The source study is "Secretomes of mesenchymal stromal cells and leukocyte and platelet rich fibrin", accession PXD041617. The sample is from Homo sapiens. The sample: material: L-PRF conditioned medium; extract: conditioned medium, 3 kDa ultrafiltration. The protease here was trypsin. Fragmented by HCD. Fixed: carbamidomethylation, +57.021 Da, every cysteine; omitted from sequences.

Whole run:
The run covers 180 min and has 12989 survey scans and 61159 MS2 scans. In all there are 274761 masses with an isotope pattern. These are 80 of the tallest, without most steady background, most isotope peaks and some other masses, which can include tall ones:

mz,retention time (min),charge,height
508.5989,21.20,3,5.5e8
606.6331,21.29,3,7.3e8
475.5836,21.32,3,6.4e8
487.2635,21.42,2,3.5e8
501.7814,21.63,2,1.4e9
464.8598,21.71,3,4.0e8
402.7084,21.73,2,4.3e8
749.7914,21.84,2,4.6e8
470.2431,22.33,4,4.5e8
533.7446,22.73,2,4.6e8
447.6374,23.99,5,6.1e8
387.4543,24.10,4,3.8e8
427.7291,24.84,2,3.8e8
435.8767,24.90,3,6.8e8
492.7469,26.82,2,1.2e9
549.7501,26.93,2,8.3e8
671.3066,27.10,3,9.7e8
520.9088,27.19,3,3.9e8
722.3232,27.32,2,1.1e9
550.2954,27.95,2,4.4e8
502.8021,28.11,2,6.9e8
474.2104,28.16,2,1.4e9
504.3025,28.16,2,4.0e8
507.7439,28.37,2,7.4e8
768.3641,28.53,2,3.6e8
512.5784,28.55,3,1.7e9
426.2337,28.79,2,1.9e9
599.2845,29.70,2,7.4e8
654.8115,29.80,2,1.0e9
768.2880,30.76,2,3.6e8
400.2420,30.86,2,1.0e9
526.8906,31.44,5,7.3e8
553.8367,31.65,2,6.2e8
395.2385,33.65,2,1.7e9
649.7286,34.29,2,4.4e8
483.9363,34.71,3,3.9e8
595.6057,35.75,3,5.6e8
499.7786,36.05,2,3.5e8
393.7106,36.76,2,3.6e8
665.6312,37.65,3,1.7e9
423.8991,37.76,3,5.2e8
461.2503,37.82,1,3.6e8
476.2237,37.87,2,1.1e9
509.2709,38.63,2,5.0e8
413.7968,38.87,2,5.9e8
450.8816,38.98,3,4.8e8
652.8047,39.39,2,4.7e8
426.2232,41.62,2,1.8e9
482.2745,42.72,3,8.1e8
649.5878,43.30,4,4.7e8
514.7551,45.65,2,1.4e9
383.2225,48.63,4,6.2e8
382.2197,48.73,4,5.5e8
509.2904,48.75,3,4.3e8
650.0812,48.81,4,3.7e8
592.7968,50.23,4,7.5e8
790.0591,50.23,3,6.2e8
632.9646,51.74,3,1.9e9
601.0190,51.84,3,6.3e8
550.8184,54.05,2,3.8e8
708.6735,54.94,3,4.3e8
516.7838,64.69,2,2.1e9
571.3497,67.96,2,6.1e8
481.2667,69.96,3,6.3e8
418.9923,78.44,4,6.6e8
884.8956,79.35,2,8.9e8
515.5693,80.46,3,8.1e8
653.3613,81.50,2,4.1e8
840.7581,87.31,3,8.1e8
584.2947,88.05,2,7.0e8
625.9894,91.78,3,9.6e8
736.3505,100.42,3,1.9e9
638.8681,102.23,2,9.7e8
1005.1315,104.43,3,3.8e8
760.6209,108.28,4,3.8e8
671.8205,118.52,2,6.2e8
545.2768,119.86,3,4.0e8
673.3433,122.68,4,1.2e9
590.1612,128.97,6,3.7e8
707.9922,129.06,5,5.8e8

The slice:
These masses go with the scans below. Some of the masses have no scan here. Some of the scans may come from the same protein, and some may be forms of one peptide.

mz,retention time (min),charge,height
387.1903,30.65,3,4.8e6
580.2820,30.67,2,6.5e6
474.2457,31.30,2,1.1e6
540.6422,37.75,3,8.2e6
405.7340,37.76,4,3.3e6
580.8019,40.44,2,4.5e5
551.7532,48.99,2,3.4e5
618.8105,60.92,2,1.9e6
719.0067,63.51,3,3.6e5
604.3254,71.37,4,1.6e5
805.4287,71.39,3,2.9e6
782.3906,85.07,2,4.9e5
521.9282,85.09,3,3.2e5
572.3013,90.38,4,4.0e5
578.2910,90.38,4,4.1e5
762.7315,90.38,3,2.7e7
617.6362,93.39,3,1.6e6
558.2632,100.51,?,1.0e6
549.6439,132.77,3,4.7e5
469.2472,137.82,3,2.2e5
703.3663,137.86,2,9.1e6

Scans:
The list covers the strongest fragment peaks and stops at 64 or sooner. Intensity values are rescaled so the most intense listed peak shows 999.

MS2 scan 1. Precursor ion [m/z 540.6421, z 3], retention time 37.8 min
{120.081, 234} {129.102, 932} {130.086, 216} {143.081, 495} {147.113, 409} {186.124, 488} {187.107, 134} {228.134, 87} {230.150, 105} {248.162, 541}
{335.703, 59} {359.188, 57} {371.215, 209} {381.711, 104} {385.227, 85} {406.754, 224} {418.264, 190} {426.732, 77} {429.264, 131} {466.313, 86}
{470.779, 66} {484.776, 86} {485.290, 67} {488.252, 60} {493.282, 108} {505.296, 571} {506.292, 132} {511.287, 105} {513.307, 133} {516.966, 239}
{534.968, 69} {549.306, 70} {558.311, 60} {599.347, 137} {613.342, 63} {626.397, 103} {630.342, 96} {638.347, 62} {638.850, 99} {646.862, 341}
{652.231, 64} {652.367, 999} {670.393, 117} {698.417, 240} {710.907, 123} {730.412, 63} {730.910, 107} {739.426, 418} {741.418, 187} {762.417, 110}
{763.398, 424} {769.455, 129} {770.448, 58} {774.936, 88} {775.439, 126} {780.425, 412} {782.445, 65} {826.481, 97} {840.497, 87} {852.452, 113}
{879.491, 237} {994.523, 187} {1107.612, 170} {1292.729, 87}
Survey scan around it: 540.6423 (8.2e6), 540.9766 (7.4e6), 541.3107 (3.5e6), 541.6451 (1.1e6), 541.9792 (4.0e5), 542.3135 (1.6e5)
Proposed peptide: AAGKGKLDVQFSGLTK
Assignment confidence: secure, 99%
Source protein: Filamin-A (FLNA, P21333)
Marked peaks: imm F 120.081, y1-H2O 129.102, y1-NH3 130.086, b2 143.081, y1 147.113, internal GK 186.124, internal VQ 228.134, y2-H2O 230.150, y2 248.162, b8²⁺ 371.215, y7-H2O²⁺ 381.711, b5 385.227, y4 418.264, b10²⁺ 484.776, y14³⁺ 493.282, y5 505.296, b6 513.307, y15³⁺ 516.966, parent-NH3³⁺ 534.968, b11-H2O²⁺ 549.306, b11²⁺ 558.311, b7 626.397, b13²⁺ 630.342, y12-NH3²⁺ 638.347, y12²⁺ 646.862, y6 652.367, y13²⁺ 710.907, y14-H2O²⁺ 730.412, y14-NH3²⁺ 730.910, y14²⁺ 739.426, b8 741.418, y7-H2O 762.417, y7-NH3 763.398, y15²⁺ 774.936, y15²⁺ M+1 775.439, y7 780.425, b9 840.497, y8 879.491, y9 994.523, y10 1107.612, y12 1292.729

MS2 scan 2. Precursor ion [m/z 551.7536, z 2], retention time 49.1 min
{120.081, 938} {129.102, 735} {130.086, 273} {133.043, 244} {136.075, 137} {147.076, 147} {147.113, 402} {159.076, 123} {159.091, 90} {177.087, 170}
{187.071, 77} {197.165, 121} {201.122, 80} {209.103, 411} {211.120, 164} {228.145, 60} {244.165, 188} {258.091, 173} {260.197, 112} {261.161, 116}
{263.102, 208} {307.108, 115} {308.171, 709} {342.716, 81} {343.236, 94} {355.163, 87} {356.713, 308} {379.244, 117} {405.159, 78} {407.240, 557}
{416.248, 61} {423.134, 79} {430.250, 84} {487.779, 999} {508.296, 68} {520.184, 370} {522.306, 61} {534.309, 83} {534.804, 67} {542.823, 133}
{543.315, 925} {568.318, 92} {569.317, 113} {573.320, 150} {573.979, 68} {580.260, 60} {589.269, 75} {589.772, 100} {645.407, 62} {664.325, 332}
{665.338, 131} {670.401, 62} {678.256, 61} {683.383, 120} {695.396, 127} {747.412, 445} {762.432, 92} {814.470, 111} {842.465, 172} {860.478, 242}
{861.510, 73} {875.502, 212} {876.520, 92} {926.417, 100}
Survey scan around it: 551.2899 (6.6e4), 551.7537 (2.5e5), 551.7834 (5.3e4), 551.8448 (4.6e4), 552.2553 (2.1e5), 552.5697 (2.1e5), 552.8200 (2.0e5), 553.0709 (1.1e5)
Proposed peptide: AHVVPCFDAS
Assignment confidence: secure, 98%
Source protein: Filamin-A (FLNA, P21333)
Marked peaks: imm F 120.081, imm C(cam) 133.043, y2-H2O 159.076, y2 177.087, b2 209.103, b3 308.171, a4 379.244, internal PCF 405.159, b4 407.240, internal CFD 423.134, internal PCFD 520.184, b6 664.325, y6-H2O 678.256, b8 926.417

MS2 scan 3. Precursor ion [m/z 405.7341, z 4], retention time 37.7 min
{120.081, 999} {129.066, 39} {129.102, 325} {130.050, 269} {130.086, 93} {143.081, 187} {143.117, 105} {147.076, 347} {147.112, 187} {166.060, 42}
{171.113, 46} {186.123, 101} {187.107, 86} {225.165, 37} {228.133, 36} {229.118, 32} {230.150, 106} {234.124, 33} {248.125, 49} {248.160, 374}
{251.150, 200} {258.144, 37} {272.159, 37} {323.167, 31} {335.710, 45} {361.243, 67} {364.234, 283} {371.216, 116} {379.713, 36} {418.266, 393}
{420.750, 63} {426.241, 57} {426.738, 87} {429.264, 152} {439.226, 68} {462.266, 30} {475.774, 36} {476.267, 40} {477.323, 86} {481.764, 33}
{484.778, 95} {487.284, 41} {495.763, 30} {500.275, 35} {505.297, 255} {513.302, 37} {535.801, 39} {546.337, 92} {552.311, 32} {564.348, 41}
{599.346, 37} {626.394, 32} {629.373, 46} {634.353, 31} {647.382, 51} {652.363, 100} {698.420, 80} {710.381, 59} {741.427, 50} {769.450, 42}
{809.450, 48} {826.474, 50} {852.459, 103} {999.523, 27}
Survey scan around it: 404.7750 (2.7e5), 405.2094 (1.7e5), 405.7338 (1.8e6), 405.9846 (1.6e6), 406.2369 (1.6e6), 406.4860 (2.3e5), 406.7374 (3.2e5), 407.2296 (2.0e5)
Same neutral mass as scan 1, at another charge and at about the same time. Shared peaks include scan 1's b8, b8²⁺, b10²⁺, y1, y2, y4, y5 and y6.
Proposed peptide: AAGKGKLDVQFSGLTK
Assignment confidence: secure, 99%
Source protein: Filamin-A (FLNA, P21333)
Marked peaks: imm F 120.081, internal AG 129.066, y1-H2O 129.102, y1-NH3 130.086, b2 143.081, internal GL-CO 143.117, y1 147.112, internal GL 171.113, internal GK 186.123, internal VQ 228.133, internal LD 229.118, y2-H2O 230.150, y2 248.160, internal SGL 258.144, internal GLT 272.159, y3 361.243, b8²⁺ 371.216, y4 418.266, b9²⁺ 420.750, b10-H2O²⁺ 475.774, b10-NH3²⁺ 476.267, b10²⁺ 484.778, y5-H2O 487.284, y5 505.297, b7 626.394, y6-H2O 634.353, y6 652.363, b8 741.427

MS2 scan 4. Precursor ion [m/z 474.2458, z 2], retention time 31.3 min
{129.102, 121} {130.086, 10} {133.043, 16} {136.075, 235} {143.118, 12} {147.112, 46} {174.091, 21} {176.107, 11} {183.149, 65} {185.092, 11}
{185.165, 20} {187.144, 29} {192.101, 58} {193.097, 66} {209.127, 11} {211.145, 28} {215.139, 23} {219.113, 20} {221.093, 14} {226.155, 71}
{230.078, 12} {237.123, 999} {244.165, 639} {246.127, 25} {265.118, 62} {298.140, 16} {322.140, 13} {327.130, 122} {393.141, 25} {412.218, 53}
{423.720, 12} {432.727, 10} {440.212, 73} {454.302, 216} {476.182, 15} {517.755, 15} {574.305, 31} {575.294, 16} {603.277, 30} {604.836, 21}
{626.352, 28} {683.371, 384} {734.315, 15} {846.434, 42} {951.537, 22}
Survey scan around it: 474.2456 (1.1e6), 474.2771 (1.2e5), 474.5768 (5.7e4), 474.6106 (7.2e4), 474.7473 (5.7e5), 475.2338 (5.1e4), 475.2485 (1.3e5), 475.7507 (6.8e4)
Proposed peptide: TYGGDPIPK
Assignment confidence: secure, 99%
Source protein: Filamin-A (FLNA, P21333) (or a close relative)
Marked peaks: y1-H2O 129.102, y1-NH3 130.086, imm Y 136.075, y1 147.112, internal PI-CO 183.149, internal YG-CO 193.097, internal PI 211.145, internal YG 221.093, y2-H2O 226.155, internal GGD 230.078, a2 237.123, y2 244.165, b2 265.118, b3 322.140, internal GGDP 327.130, internal YGGD 393.141, y8²⁺ 423.720, y4 454.302, b5-H2O 476.182, y6 626.352, y7 683.371, y8 846.434

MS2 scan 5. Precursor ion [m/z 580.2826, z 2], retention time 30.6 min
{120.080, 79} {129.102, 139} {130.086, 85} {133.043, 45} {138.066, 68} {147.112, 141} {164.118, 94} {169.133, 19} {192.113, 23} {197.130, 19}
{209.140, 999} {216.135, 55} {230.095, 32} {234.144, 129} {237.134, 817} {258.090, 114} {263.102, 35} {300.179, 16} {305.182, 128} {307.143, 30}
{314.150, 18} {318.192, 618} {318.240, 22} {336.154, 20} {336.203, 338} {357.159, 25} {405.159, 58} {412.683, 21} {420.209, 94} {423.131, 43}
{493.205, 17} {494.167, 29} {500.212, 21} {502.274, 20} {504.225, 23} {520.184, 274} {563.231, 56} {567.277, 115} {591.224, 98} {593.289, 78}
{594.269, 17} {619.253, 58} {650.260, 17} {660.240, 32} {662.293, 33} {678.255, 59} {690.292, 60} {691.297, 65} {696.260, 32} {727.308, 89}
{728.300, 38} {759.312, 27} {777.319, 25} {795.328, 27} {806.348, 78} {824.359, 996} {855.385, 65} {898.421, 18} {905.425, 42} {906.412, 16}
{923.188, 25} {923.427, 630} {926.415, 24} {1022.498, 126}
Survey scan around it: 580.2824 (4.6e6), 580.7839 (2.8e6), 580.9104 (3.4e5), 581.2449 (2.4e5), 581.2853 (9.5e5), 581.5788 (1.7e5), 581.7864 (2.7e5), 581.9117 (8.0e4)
Proposed peptide: HVVPCFDASK
Assignment confidence: secure, 99%
Source protein: Filamin-A (FLNA, P21333)
Marked peaks: imm F 120.080, y1-H2O 129.102, y1-NH3 130.086, imm C(cam) 133.043, y1 147.112, internal VP-CO 169.133, internal VP 197.130, a2 209.140, y2-H2O 216.135, internal PC-CO 230.095, y2 234.144, b2 237.134, internal PC 258.090, internal FD 263.102, y3 305.182, b3-H2O 318.192, b3 336.203, internal VPC 357.159, internal PCF 405.159, y7²⁺ 412.683, y4 420.209, internal CFD 423.131, internal CFDA 494.167, internal VPCF 504.225, internal PCFD 520.184, y5 567.277, internal PCFDA 591.224, b5 593.289, internal PCFDAS 678.255, y6 727.308, y7-H2O 806.348, y7 824.359, b7 855.385, a8 898.421, y8-H2O 905.425, y8 923.427, b8 926.415, y9 1022.498

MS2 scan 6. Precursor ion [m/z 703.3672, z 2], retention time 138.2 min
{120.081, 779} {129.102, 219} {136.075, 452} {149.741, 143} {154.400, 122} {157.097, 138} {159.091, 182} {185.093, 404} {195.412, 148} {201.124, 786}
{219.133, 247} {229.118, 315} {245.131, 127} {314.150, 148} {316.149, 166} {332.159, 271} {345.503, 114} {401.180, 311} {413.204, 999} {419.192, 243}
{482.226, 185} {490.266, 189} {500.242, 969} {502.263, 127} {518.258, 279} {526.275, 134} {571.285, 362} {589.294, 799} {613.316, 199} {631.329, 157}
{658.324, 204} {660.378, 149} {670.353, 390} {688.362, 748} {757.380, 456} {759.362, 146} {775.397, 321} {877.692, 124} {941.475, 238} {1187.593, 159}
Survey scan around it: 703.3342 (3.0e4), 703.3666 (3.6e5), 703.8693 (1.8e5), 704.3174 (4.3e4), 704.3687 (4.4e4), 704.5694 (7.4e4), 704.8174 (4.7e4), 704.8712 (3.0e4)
Proposed peptide: SPFSVAVSPSLDLS
Assignment confidence: secure, 99%
Source protein: Filamin-A (FLNA, P21333)
Marked peaks: imm F 120.081, a2 157.097, b2 185.093, y2-H2O 201.124, y2 219.133, internal LD 229.118, b3-H2O 314.150, y3-H2O 316.149, b3 332.159, b4-H2O 401.180, internal PSLD 413.204, b4 419.192, a5 490.266, b5-H2O 500.242, internal PFSVA 502.263, b5 518.258, b6-H2O 571.285, b6 589.294, y6-H2O 613.316, y6 631.329, b7-H2O 670.353, b7 688.362, b8-H2O 757.380, b8 775.397, b10-H2O 941.475, b12 1187.593

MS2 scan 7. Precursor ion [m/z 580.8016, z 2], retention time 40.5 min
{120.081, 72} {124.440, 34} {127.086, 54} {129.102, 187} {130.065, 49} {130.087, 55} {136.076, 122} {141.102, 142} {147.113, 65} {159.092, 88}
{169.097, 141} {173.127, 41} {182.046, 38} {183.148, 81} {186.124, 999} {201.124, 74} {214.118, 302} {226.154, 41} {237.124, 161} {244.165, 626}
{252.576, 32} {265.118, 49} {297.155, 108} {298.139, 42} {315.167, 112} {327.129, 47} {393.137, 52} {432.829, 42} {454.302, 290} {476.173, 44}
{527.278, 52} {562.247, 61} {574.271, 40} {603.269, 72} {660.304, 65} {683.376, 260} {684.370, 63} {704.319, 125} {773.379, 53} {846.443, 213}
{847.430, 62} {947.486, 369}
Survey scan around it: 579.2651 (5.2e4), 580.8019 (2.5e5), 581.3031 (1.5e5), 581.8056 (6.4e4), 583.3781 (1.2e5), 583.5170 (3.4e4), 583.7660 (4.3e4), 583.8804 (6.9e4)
Against scan 4, the neutral mass is about 213.11 Da heavier. Recurring here: scan 4's y1, y2, y4, y7 and y8.
Proposed peptide: NVTYGGDPIPK
Assignment confidence: secure, 99%
Source protein: Filamin-A (FLNA, P21333)
Marked peaks: y1-H2O 129.102, y1-NH3 130.087, imm Y 136.076, y1 147.113, internal VT-CO 173.127, a2 186.124, internal VT 201.124, b2 214.118, y2-H2O 226.154, internal TY-CO 237.124, y2 244.165, internal TY 265.118, b3-H2O 297.155, b3-NH3 298.139, b3 315.167, internal GGDP 327.129, y4 454.302, y7 683.376, y8 846.443, y9 947.486

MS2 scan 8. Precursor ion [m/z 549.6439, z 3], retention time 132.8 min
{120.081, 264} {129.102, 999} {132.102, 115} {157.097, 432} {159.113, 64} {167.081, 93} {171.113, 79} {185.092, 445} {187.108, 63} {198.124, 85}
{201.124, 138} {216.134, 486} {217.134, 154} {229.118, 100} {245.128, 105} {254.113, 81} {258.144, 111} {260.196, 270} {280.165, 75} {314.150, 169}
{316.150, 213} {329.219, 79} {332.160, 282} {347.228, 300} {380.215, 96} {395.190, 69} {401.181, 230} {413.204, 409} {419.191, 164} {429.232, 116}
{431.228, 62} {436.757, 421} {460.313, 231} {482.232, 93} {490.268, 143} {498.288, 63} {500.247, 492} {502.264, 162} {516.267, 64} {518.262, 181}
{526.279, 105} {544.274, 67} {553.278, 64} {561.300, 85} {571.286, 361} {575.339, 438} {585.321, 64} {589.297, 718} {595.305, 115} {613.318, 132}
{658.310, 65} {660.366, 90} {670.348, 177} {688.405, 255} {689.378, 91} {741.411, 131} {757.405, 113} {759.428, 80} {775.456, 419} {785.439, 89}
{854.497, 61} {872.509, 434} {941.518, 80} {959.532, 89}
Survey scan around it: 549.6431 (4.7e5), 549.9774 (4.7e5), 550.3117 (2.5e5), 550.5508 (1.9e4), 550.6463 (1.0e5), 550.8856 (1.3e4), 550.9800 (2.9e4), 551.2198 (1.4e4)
Compared with scan 6, this peptide measures about 241.19 Da heavier. Shared peaks include scan 6's b2, b3, b4, b5 and b6. Shifted by that mass: scan 6's y2 to 460.313 (y4 here), y6 to 872.509 (y8 here).
Proposed peptide: SPFSVAVSPSLDLSKI
Assignment confidence: probable, 90%
Source protein: Filamin-A (FLNA, P21333)
Marked peaks: imm F 120.081, y1 132.102, a2 157.097, internal SV-CO 159.113, b2-H2O 167.081, internal VA 171.113, b2 185.092, internal SV 187.108, internal SK-H2O 198.124, internal SL 201.124, internal SK 216.134, internal PF-CO 217.134, internal LD 229.118, internal PF 245.128, internal SVA 258.144, y2 260.196, b3-H2O 314.150, internal SLD 316.150, y3-H2O 329.219, b3 332.160, y3 347.228, b4-H2O 401.181, internal PSLD 413.204, b4 419.191, internal SLDL 429.232, internal PFSV 431.228, y8²⁺ 436.757, y4 460.313, a5 490.268, b5-H2O 500.247, internal PFSVA 502.264, b5 518.262, a6 561.300, b6-H2O 571.286, y5 575.339, b6 589.297, internal PSLDLS 613.318, b7-H2O 670.348, y7 775.456, y8-H2O 854.497, y8 872.509, y9 959.532

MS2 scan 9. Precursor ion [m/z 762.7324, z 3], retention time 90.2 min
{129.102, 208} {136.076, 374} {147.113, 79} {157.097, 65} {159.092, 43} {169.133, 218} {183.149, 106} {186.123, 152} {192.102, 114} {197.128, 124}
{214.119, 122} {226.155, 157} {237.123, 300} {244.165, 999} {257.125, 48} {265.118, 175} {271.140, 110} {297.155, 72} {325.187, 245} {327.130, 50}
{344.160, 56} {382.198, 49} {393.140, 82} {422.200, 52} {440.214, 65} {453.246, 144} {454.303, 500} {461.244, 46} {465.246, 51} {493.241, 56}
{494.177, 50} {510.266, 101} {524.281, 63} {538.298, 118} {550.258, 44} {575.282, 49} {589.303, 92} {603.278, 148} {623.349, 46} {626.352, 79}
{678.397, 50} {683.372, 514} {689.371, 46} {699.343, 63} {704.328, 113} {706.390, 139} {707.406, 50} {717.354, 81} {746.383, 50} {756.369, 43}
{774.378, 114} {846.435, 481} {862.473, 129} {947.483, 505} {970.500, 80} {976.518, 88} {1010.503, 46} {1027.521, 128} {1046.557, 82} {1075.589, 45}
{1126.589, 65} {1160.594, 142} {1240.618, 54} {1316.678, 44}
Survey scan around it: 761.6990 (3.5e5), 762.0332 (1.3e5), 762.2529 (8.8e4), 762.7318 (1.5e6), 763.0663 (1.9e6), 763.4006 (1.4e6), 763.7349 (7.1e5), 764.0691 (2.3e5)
Compared with scan 7, this peptide measures about 1125.59 Da heavier. Recurring here: scan 7's y1, y2, y4, y7, y8 and y9.
Proposed peptide: YTPVQQGPVGVNVTYGGDPIPK
Assignment confidence: secure, 99%
Source protein: Filamin-A (FLNA, P21333)
Marked peaks: y1-H2O 129.102, imm Y 136.076, y1 147.113, internal VG 157.097, internal PV-CO 169.133, internal VN-CO 186.123, internal PV 197.128, internal VN 214.119, y2-H2O 226.155, a2 237.123, y2 244.165, internal QQ 257.125, b2 265.118, internal GVN 271.140, internal PVQ 325.187, internal GGDP 327.130, b3-H2O 344.160, internal YGGD 393.140, internal PVQQ 453.246, y4 454.303, b4 461.244, internal PVQQG 510.266, b5 589.303, y6 626.352, y7 683.372, b6-H2O 699.343, b6 717.354, a7 746.383, b7-H2O 756.369, b7 774.378, y8 846.435, y9 947.483, b9 970.500, b10-NH3 1010.503, b10 1027.521, y10 1046.557, b11 1126.589, y11 1160.594, y13 1316.678

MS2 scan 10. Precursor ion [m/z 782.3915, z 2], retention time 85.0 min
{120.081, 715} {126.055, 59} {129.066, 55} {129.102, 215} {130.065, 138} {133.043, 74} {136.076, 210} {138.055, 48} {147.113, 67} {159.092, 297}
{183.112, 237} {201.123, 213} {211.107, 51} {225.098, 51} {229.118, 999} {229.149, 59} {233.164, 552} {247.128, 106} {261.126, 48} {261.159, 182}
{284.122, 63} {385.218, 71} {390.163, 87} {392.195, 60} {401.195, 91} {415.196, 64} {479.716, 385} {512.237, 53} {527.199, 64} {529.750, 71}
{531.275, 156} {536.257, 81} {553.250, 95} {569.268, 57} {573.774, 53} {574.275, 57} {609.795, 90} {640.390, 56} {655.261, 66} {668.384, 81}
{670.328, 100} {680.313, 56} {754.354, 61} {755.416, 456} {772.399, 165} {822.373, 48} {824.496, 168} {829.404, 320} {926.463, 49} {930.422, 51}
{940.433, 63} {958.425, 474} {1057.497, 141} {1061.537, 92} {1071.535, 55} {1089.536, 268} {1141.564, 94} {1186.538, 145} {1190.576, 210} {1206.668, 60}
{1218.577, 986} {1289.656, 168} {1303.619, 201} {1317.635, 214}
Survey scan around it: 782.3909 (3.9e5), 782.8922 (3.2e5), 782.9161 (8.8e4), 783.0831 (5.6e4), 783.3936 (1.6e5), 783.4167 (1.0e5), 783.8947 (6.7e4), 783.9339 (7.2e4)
Proposed peptide: FLPREEGPYEVEV
Assignment confidence: secure, 98%
Source protein: Filamin-A (FLNA, P21333)
Marked peaks: imm F 120.081, imm Y 136.076, y2-H2O 229.118, a2 233.164, y2 247.128, b2 261.159, internal EGP 284.122, internal PYE 390.163, b9-H2O²⁺ 536.257, internal PREEG 569.268, b10²⁺ 609.795, b6 772.399, b8 926.463, a9 1061.537, b9-H2O 1071.535, b9 1089.536, a10 1190.576, b10 1218.577, a11 1289.656, y11 1303.619, b11 1317.635

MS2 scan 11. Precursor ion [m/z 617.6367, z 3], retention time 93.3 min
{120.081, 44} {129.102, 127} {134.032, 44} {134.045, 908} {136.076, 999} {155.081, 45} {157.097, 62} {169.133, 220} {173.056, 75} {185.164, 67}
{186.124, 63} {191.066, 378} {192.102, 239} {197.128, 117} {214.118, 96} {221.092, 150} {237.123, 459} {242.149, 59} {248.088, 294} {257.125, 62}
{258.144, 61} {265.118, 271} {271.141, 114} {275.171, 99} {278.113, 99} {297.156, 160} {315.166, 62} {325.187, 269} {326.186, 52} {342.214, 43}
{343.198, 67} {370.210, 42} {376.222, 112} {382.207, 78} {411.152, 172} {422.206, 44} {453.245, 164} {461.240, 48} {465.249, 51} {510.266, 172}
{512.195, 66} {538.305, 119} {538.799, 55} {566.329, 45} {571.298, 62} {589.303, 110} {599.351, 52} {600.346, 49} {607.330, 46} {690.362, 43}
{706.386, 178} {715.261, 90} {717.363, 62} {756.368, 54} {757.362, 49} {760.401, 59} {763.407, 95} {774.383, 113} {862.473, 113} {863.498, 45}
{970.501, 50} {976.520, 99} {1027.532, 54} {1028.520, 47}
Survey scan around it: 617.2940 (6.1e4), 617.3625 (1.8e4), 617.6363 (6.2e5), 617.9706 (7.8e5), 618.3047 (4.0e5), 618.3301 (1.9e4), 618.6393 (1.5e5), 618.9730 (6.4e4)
Compared with scan 9, this peptide measures about 435.29 Da lighter. Shared peaks include that scan's b2, b4, b5, b6, b7, b9 and b10. Shifted by that mass: that scan's y6 to 191.066 (y2 here), y7 to 248.088 (y3 here), y8 to 411.152 (y4 here), y9 to 512.195 (y5 here).
Proposed peptide: YTPVQQGPVGVNVTYGGD
Assignment confidence: secure, 99%
Source protein: Filamin-A (FLNA, P21333)
Marked peaks: internal VG-CO 129.102, y1 134.045, imm Y 136.076, internal GP 155.081, internal VG 157.097, internal PV-CO 169.133, y2-H2O 173.056, internal VN-CO 186.124, y2 191.066, internal PV 197.128, internal VN 214.118, internal YG 221.092, a2 237.123, y3 248.088, internal QQ 257.125, b2 265.118, internal GVN 271.141, internal YGG 278.113, internal NVT-H2O 297.156, internal NVT 315.166, internal PVQ 325.187, internal VGVN 370.210, internal QGPV 382.207, y4 411.152, internal PVQQ 453.245, b4 461.240, internal PVQQG 510.266, y5 512.195, internal PVGVNV 566.329, b5-H2O 571.298, b5 589.303, b6 717.363, b7-H2O 756.368, b7-NH3 757.362, b7 774.383, b9 970.501, b10 1027.532

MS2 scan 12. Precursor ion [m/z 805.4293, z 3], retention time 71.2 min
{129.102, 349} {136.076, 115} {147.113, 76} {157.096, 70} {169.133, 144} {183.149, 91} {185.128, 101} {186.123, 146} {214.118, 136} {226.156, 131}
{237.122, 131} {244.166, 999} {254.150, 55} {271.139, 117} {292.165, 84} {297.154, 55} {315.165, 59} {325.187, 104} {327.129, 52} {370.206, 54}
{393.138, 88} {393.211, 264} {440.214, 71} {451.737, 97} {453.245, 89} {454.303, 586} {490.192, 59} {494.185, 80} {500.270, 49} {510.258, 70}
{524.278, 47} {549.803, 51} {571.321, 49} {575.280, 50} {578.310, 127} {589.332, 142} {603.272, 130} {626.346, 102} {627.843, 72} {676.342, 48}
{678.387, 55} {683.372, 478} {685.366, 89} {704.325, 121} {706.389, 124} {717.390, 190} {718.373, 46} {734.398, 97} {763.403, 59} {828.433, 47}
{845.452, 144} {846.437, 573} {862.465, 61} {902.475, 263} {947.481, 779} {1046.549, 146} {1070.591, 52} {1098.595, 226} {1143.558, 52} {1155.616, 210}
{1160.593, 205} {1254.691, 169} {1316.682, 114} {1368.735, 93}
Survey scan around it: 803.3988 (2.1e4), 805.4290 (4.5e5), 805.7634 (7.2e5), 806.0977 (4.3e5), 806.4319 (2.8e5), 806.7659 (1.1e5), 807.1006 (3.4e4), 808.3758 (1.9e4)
Against scan 9, the neutral mass is about 128.09 Da heavier. Shared peaks include that scan's y4, y6, y7, y8, y9, y10, y11 and y13. Moved by the same mass: that scan's b2 to 393.211 (b3 here), b4 to 589.332 (b5 here), b5 to 717.390 (b6 here), b6 to 845.452 (b7 here), b7 to 902.475 (b8 here).
Proposed peptide: KYTPVQQGPVGVNVTYGGDPIPK
Assignment confidence: secure, 99%
Source protein: Filamin-A (FLNA, P21333)
Marked peaks: y1-H2O 129.102, imm Y 136.076, y1 147.113, internal VG 157.096, internal VN-CO 186.123, internal VN 214.118, y2-H2O 226.156, b4-NH3²⁺ 237.122, y2 244.166, internal GPV 254.150, internal GVN 271.139, b2 292.165, internal NVT-H2O 297.154, internal NVT 315.165, internal PVQ 325.187, internal GGDP 327.129, internal VGVN 370.206, internal YGGD 393.138, b3 393.211, b8²⁺ 451.737, internal PVQQ 453.245, y4 454.303, b9²⁺ 500.270, b10²⁺ 549.803, b5-H2O 571.321, b11²⁺ 578.310, b5 589.332, y6 626.346, b12²⁺ 627.843, y7 683.372, b6 717.390, b14²⁺ 734.398, b7-NH3 828.433, b7 845.452, y8 846.437, b8 902.475, y9 947.481, y10 1046.549, a10 1070.591, b10 1098.595, y11-NH3 1143.558, b11 1155.616, y11 1160.593, b12 1254.691, y13 1316.682, b13 1368.735

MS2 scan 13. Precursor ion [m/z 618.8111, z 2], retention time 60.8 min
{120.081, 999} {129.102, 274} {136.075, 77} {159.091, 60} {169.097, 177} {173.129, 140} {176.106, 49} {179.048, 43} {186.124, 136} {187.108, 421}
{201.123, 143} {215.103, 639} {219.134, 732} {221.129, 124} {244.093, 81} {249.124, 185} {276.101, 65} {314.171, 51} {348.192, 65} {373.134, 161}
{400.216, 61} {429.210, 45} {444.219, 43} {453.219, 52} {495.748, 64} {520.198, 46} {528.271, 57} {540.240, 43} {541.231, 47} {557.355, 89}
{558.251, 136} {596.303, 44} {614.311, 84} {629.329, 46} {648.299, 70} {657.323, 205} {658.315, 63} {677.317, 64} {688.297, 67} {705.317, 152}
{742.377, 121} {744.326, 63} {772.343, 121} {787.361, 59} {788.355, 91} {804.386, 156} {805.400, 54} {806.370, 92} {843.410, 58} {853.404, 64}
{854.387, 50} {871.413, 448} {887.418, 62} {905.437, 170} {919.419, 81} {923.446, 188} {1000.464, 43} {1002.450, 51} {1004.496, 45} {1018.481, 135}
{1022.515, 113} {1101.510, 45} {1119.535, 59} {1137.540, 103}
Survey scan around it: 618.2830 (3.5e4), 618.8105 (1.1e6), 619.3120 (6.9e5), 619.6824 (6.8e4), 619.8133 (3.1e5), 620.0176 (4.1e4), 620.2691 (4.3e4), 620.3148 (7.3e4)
Proposed peptide: VDVGKDQEFTV
Assignment confidence: secure, 99%
Source protein: Filamin-A (FLNA, P21333)
Marked peaks: imm F 120.081, internal GK 186.124, a2 187.108, y2-H2O 201.123, b2 215.103, y2 219.134, internal FT-CO 221.129, internal DQ 244.093, internal FT 249.124, b3 314.171, y3-H2O 348.192, internal DQE 373.134, internal DVGK 400.216, internal GKDQ 429.210, y8-H2O²⁺ 453.219, b6-H2O 596.303, b6 614.311, b7 742.377, b8-H2O 853.404, b8-NH3 854.387, b8 871.413, y8-H2O 905.437, y8 923.446, b9-H2O 1000.464, y9-H2O 1004.496, b9 1018.481, y9 1022.515, b10-H2O 1101.510, b10 1119.535, y10 1137.540

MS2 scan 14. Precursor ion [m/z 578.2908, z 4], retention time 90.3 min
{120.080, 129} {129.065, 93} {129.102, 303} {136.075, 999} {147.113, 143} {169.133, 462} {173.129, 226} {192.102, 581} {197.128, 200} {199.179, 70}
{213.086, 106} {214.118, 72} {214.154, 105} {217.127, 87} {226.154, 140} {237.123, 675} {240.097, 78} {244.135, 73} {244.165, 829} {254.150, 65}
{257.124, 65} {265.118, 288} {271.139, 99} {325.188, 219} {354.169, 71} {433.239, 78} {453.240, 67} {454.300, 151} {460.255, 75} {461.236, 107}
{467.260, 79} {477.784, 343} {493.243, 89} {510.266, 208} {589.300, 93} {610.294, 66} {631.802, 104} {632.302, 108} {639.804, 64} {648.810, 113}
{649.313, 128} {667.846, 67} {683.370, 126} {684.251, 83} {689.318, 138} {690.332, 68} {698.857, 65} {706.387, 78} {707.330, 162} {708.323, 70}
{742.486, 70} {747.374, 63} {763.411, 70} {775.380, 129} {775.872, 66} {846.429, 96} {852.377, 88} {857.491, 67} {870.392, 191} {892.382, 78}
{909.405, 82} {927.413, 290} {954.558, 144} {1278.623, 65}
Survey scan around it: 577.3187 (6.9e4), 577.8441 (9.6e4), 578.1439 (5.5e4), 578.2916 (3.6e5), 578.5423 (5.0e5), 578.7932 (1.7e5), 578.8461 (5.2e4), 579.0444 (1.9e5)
Proposed peptide: YTPVQQGPVGVNVTYGGDPIPK and an aluminium ion in place of three protons (+23.958 Da), position not fixed by the fragments
Assignment confidence: uncertain, 40%
Source protein: Filamin-A (FLNA, P21333), if the peptide is right
Marked peaks: y1-H2O 129.102, imm Y 136.075, y1 147.113, y2-H2O 226.154, a2 237.123, y2 244.165, internal GPV 254.150, b2 265.118, internal GVN 271.139, internal PVQ 325.188, y7²⁺ 354.169, y4 454.300, b4 461.236, internal PVGVN 467.260, internal PVQQG 510.266, b5 589.300, y6-H2O 632.302, y7-H2O 689.318, y7 707.330, y8-H2O 852.377, y8 870.392

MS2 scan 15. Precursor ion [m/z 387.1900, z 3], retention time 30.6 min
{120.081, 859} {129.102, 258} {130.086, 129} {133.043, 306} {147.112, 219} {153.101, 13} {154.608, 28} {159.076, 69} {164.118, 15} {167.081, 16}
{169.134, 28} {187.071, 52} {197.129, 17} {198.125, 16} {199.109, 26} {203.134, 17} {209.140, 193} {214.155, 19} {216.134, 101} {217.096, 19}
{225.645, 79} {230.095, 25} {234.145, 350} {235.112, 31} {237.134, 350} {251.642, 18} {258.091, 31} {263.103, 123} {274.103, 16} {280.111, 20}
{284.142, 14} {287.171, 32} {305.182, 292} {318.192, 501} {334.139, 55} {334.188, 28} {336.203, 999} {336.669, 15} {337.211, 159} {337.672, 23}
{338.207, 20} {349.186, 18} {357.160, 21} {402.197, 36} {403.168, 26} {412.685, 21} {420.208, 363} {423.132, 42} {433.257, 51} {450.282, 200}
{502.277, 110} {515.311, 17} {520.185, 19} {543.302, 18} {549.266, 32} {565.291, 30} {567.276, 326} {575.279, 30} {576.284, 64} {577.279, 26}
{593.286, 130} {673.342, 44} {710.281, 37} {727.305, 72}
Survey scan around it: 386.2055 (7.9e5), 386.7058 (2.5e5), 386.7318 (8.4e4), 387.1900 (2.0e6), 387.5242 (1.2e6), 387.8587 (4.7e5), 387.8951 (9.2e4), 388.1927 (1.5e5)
Same neutral mass as scan 5, at another charge and at about the same time. The peaks in common include that scan's b5, y1, y2, y3, y4, y5, y6 and y7²⁺.
Proposed peptide: HVVPCFDASK
Assignment confidence: secure, 99%
Source protein: Filamin-A (FLNA, P21333)
Marked peaks: imm F 120.081, y1-H2O 129.102, y1-NH3 130.086, imm C(cam) 133.043, y1 147.112, internal AS 159.076, internal VP-CO 169.134, internal DA 187.071, internal VP 197.129, a2 209.140, y2-H2O 216.134, internal PC-CO 230.095, y2 234.145, b2 237.134, internal PC 258.091, internal FD 263.103, internal DAS 274.103, y5²⁺ 284.142, y3-H2O 287.171, y3 305.182, b3-H2O 318.192, internal FDA 334.139, b3 336.203, internal VPC 357.160, y4-H2O 402.197, y7²⁺ 412.685, y4 420.208, internal CFD 423.132, b4 433.257, internal PCFD 520.185, y5-H2O 549.266, a5 565.291, y5 567.276, b5-H2O 575.279, b5 593.286, y6-NH3 710.281, y6 727.305

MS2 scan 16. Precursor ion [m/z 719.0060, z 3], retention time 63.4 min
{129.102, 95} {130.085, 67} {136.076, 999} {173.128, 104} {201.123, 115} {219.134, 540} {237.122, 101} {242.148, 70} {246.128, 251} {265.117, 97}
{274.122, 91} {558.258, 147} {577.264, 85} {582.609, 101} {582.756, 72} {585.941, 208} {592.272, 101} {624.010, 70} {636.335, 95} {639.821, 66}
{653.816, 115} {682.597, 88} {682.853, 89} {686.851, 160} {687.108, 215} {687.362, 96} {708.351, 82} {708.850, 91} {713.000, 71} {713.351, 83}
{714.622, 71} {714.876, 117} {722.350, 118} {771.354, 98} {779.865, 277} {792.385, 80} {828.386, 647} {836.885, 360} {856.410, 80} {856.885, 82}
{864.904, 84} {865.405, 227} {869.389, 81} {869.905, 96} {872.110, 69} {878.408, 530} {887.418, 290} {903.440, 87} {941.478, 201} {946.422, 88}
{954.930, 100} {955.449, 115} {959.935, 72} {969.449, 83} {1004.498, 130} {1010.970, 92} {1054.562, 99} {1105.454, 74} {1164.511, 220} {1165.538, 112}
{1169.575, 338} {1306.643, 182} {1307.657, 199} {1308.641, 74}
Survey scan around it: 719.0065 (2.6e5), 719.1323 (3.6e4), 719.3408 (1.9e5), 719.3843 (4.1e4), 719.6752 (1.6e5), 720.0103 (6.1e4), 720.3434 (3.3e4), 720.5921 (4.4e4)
Proposed peptide: GDAVRDVDIIDHHDNTYTV
Assignment confidence: secure, 99%
Source protein: Filamin-A (FLNA, P21333)
Marked peaks: imm Y 136.076, y2-H2O 201.123, y2 219.134, internal TY-CO 237.122, internal TY 265.117, b12²⁺ 653.816, parent-H2O³⁺ 713.000, b7 713.351, b13²⁺ 722.350, y13²⁺ 771.354, b14²⁺ 779.865, b8 828.386, b15²⁺ 836.885, b16-H2O²⁺ 878.408, b16²⁺ 887.418, b9 941.478, b17-H2O²⁺ 959.935, b18-NH3²⁺ 1010.970, b10 1054.562, b11 1169.575, b12 1306.643, b12 M+1 1307.657

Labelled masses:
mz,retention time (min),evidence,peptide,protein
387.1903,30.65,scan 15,HVVPCFDASK,FLNA
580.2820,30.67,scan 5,HVVPCFDASK,FLNA
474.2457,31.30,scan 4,TYGGDPIPK,FLNA (or a close relative)
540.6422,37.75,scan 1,AAGKGKLDVQFSGLTK,FLNA
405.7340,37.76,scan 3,AAGKGKLDVQFSGLTK,FLNA
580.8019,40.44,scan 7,NVTYGGDPIPK,FLNA
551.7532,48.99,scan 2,AHVVPCFDAS,FLNA
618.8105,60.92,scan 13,VDVGKDQEFTV,FLNA
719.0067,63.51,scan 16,GDAVRDVDIIDHHDNTYTV,FLNA
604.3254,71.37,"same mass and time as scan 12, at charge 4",KYTPVQQGPVGVNVTYGGDPIPK,FLNA
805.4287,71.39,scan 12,KYTPVQQGPVGVNVTYGGDPIPK,FLNA
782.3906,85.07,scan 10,FLPREEGPYEVEV,FLNA
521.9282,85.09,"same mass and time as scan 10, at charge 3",FLPREEGPYEVEV,FLNA
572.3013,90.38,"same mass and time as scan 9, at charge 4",YTPVQQGPVGVNVTYGGDPIPK,FLNA
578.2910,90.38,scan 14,YTPVQQGPVGVNVTYGGDPIPK + an aluminium ion in place of three protons (+23.958 Da) (site open) (only a guess),"FLNA, if the peptide is right"
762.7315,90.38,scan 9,YTPVQQGPVGVNVTYGGDPIPK,FLNA
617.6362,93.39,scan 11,YTPVQQGPVGVNVTYGGD,FLNA
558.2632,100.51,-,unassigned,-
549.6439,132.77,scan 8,SPFSVAVSPSLDLSKI,FLNA
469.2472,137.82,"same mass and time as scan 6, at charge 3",SPFSVAVSPSLDLS,FLNA
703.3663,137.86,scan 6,SPFSVAVSPSLDLS,FLNA

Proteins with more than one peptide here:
- Scans 1, 2, 3, 4, 5, 6, 7, 8, 9, 10, 11, 12, 13, 15 and 16: 13 peptides of Filamin-A (FLNA, P21333). These scans cover residues 901-974, 983-993, 1033-1045 and 1152-1162 of its 2647 residues. 1 of the peptides could also come from a close relative. Scan 14 may belong here too.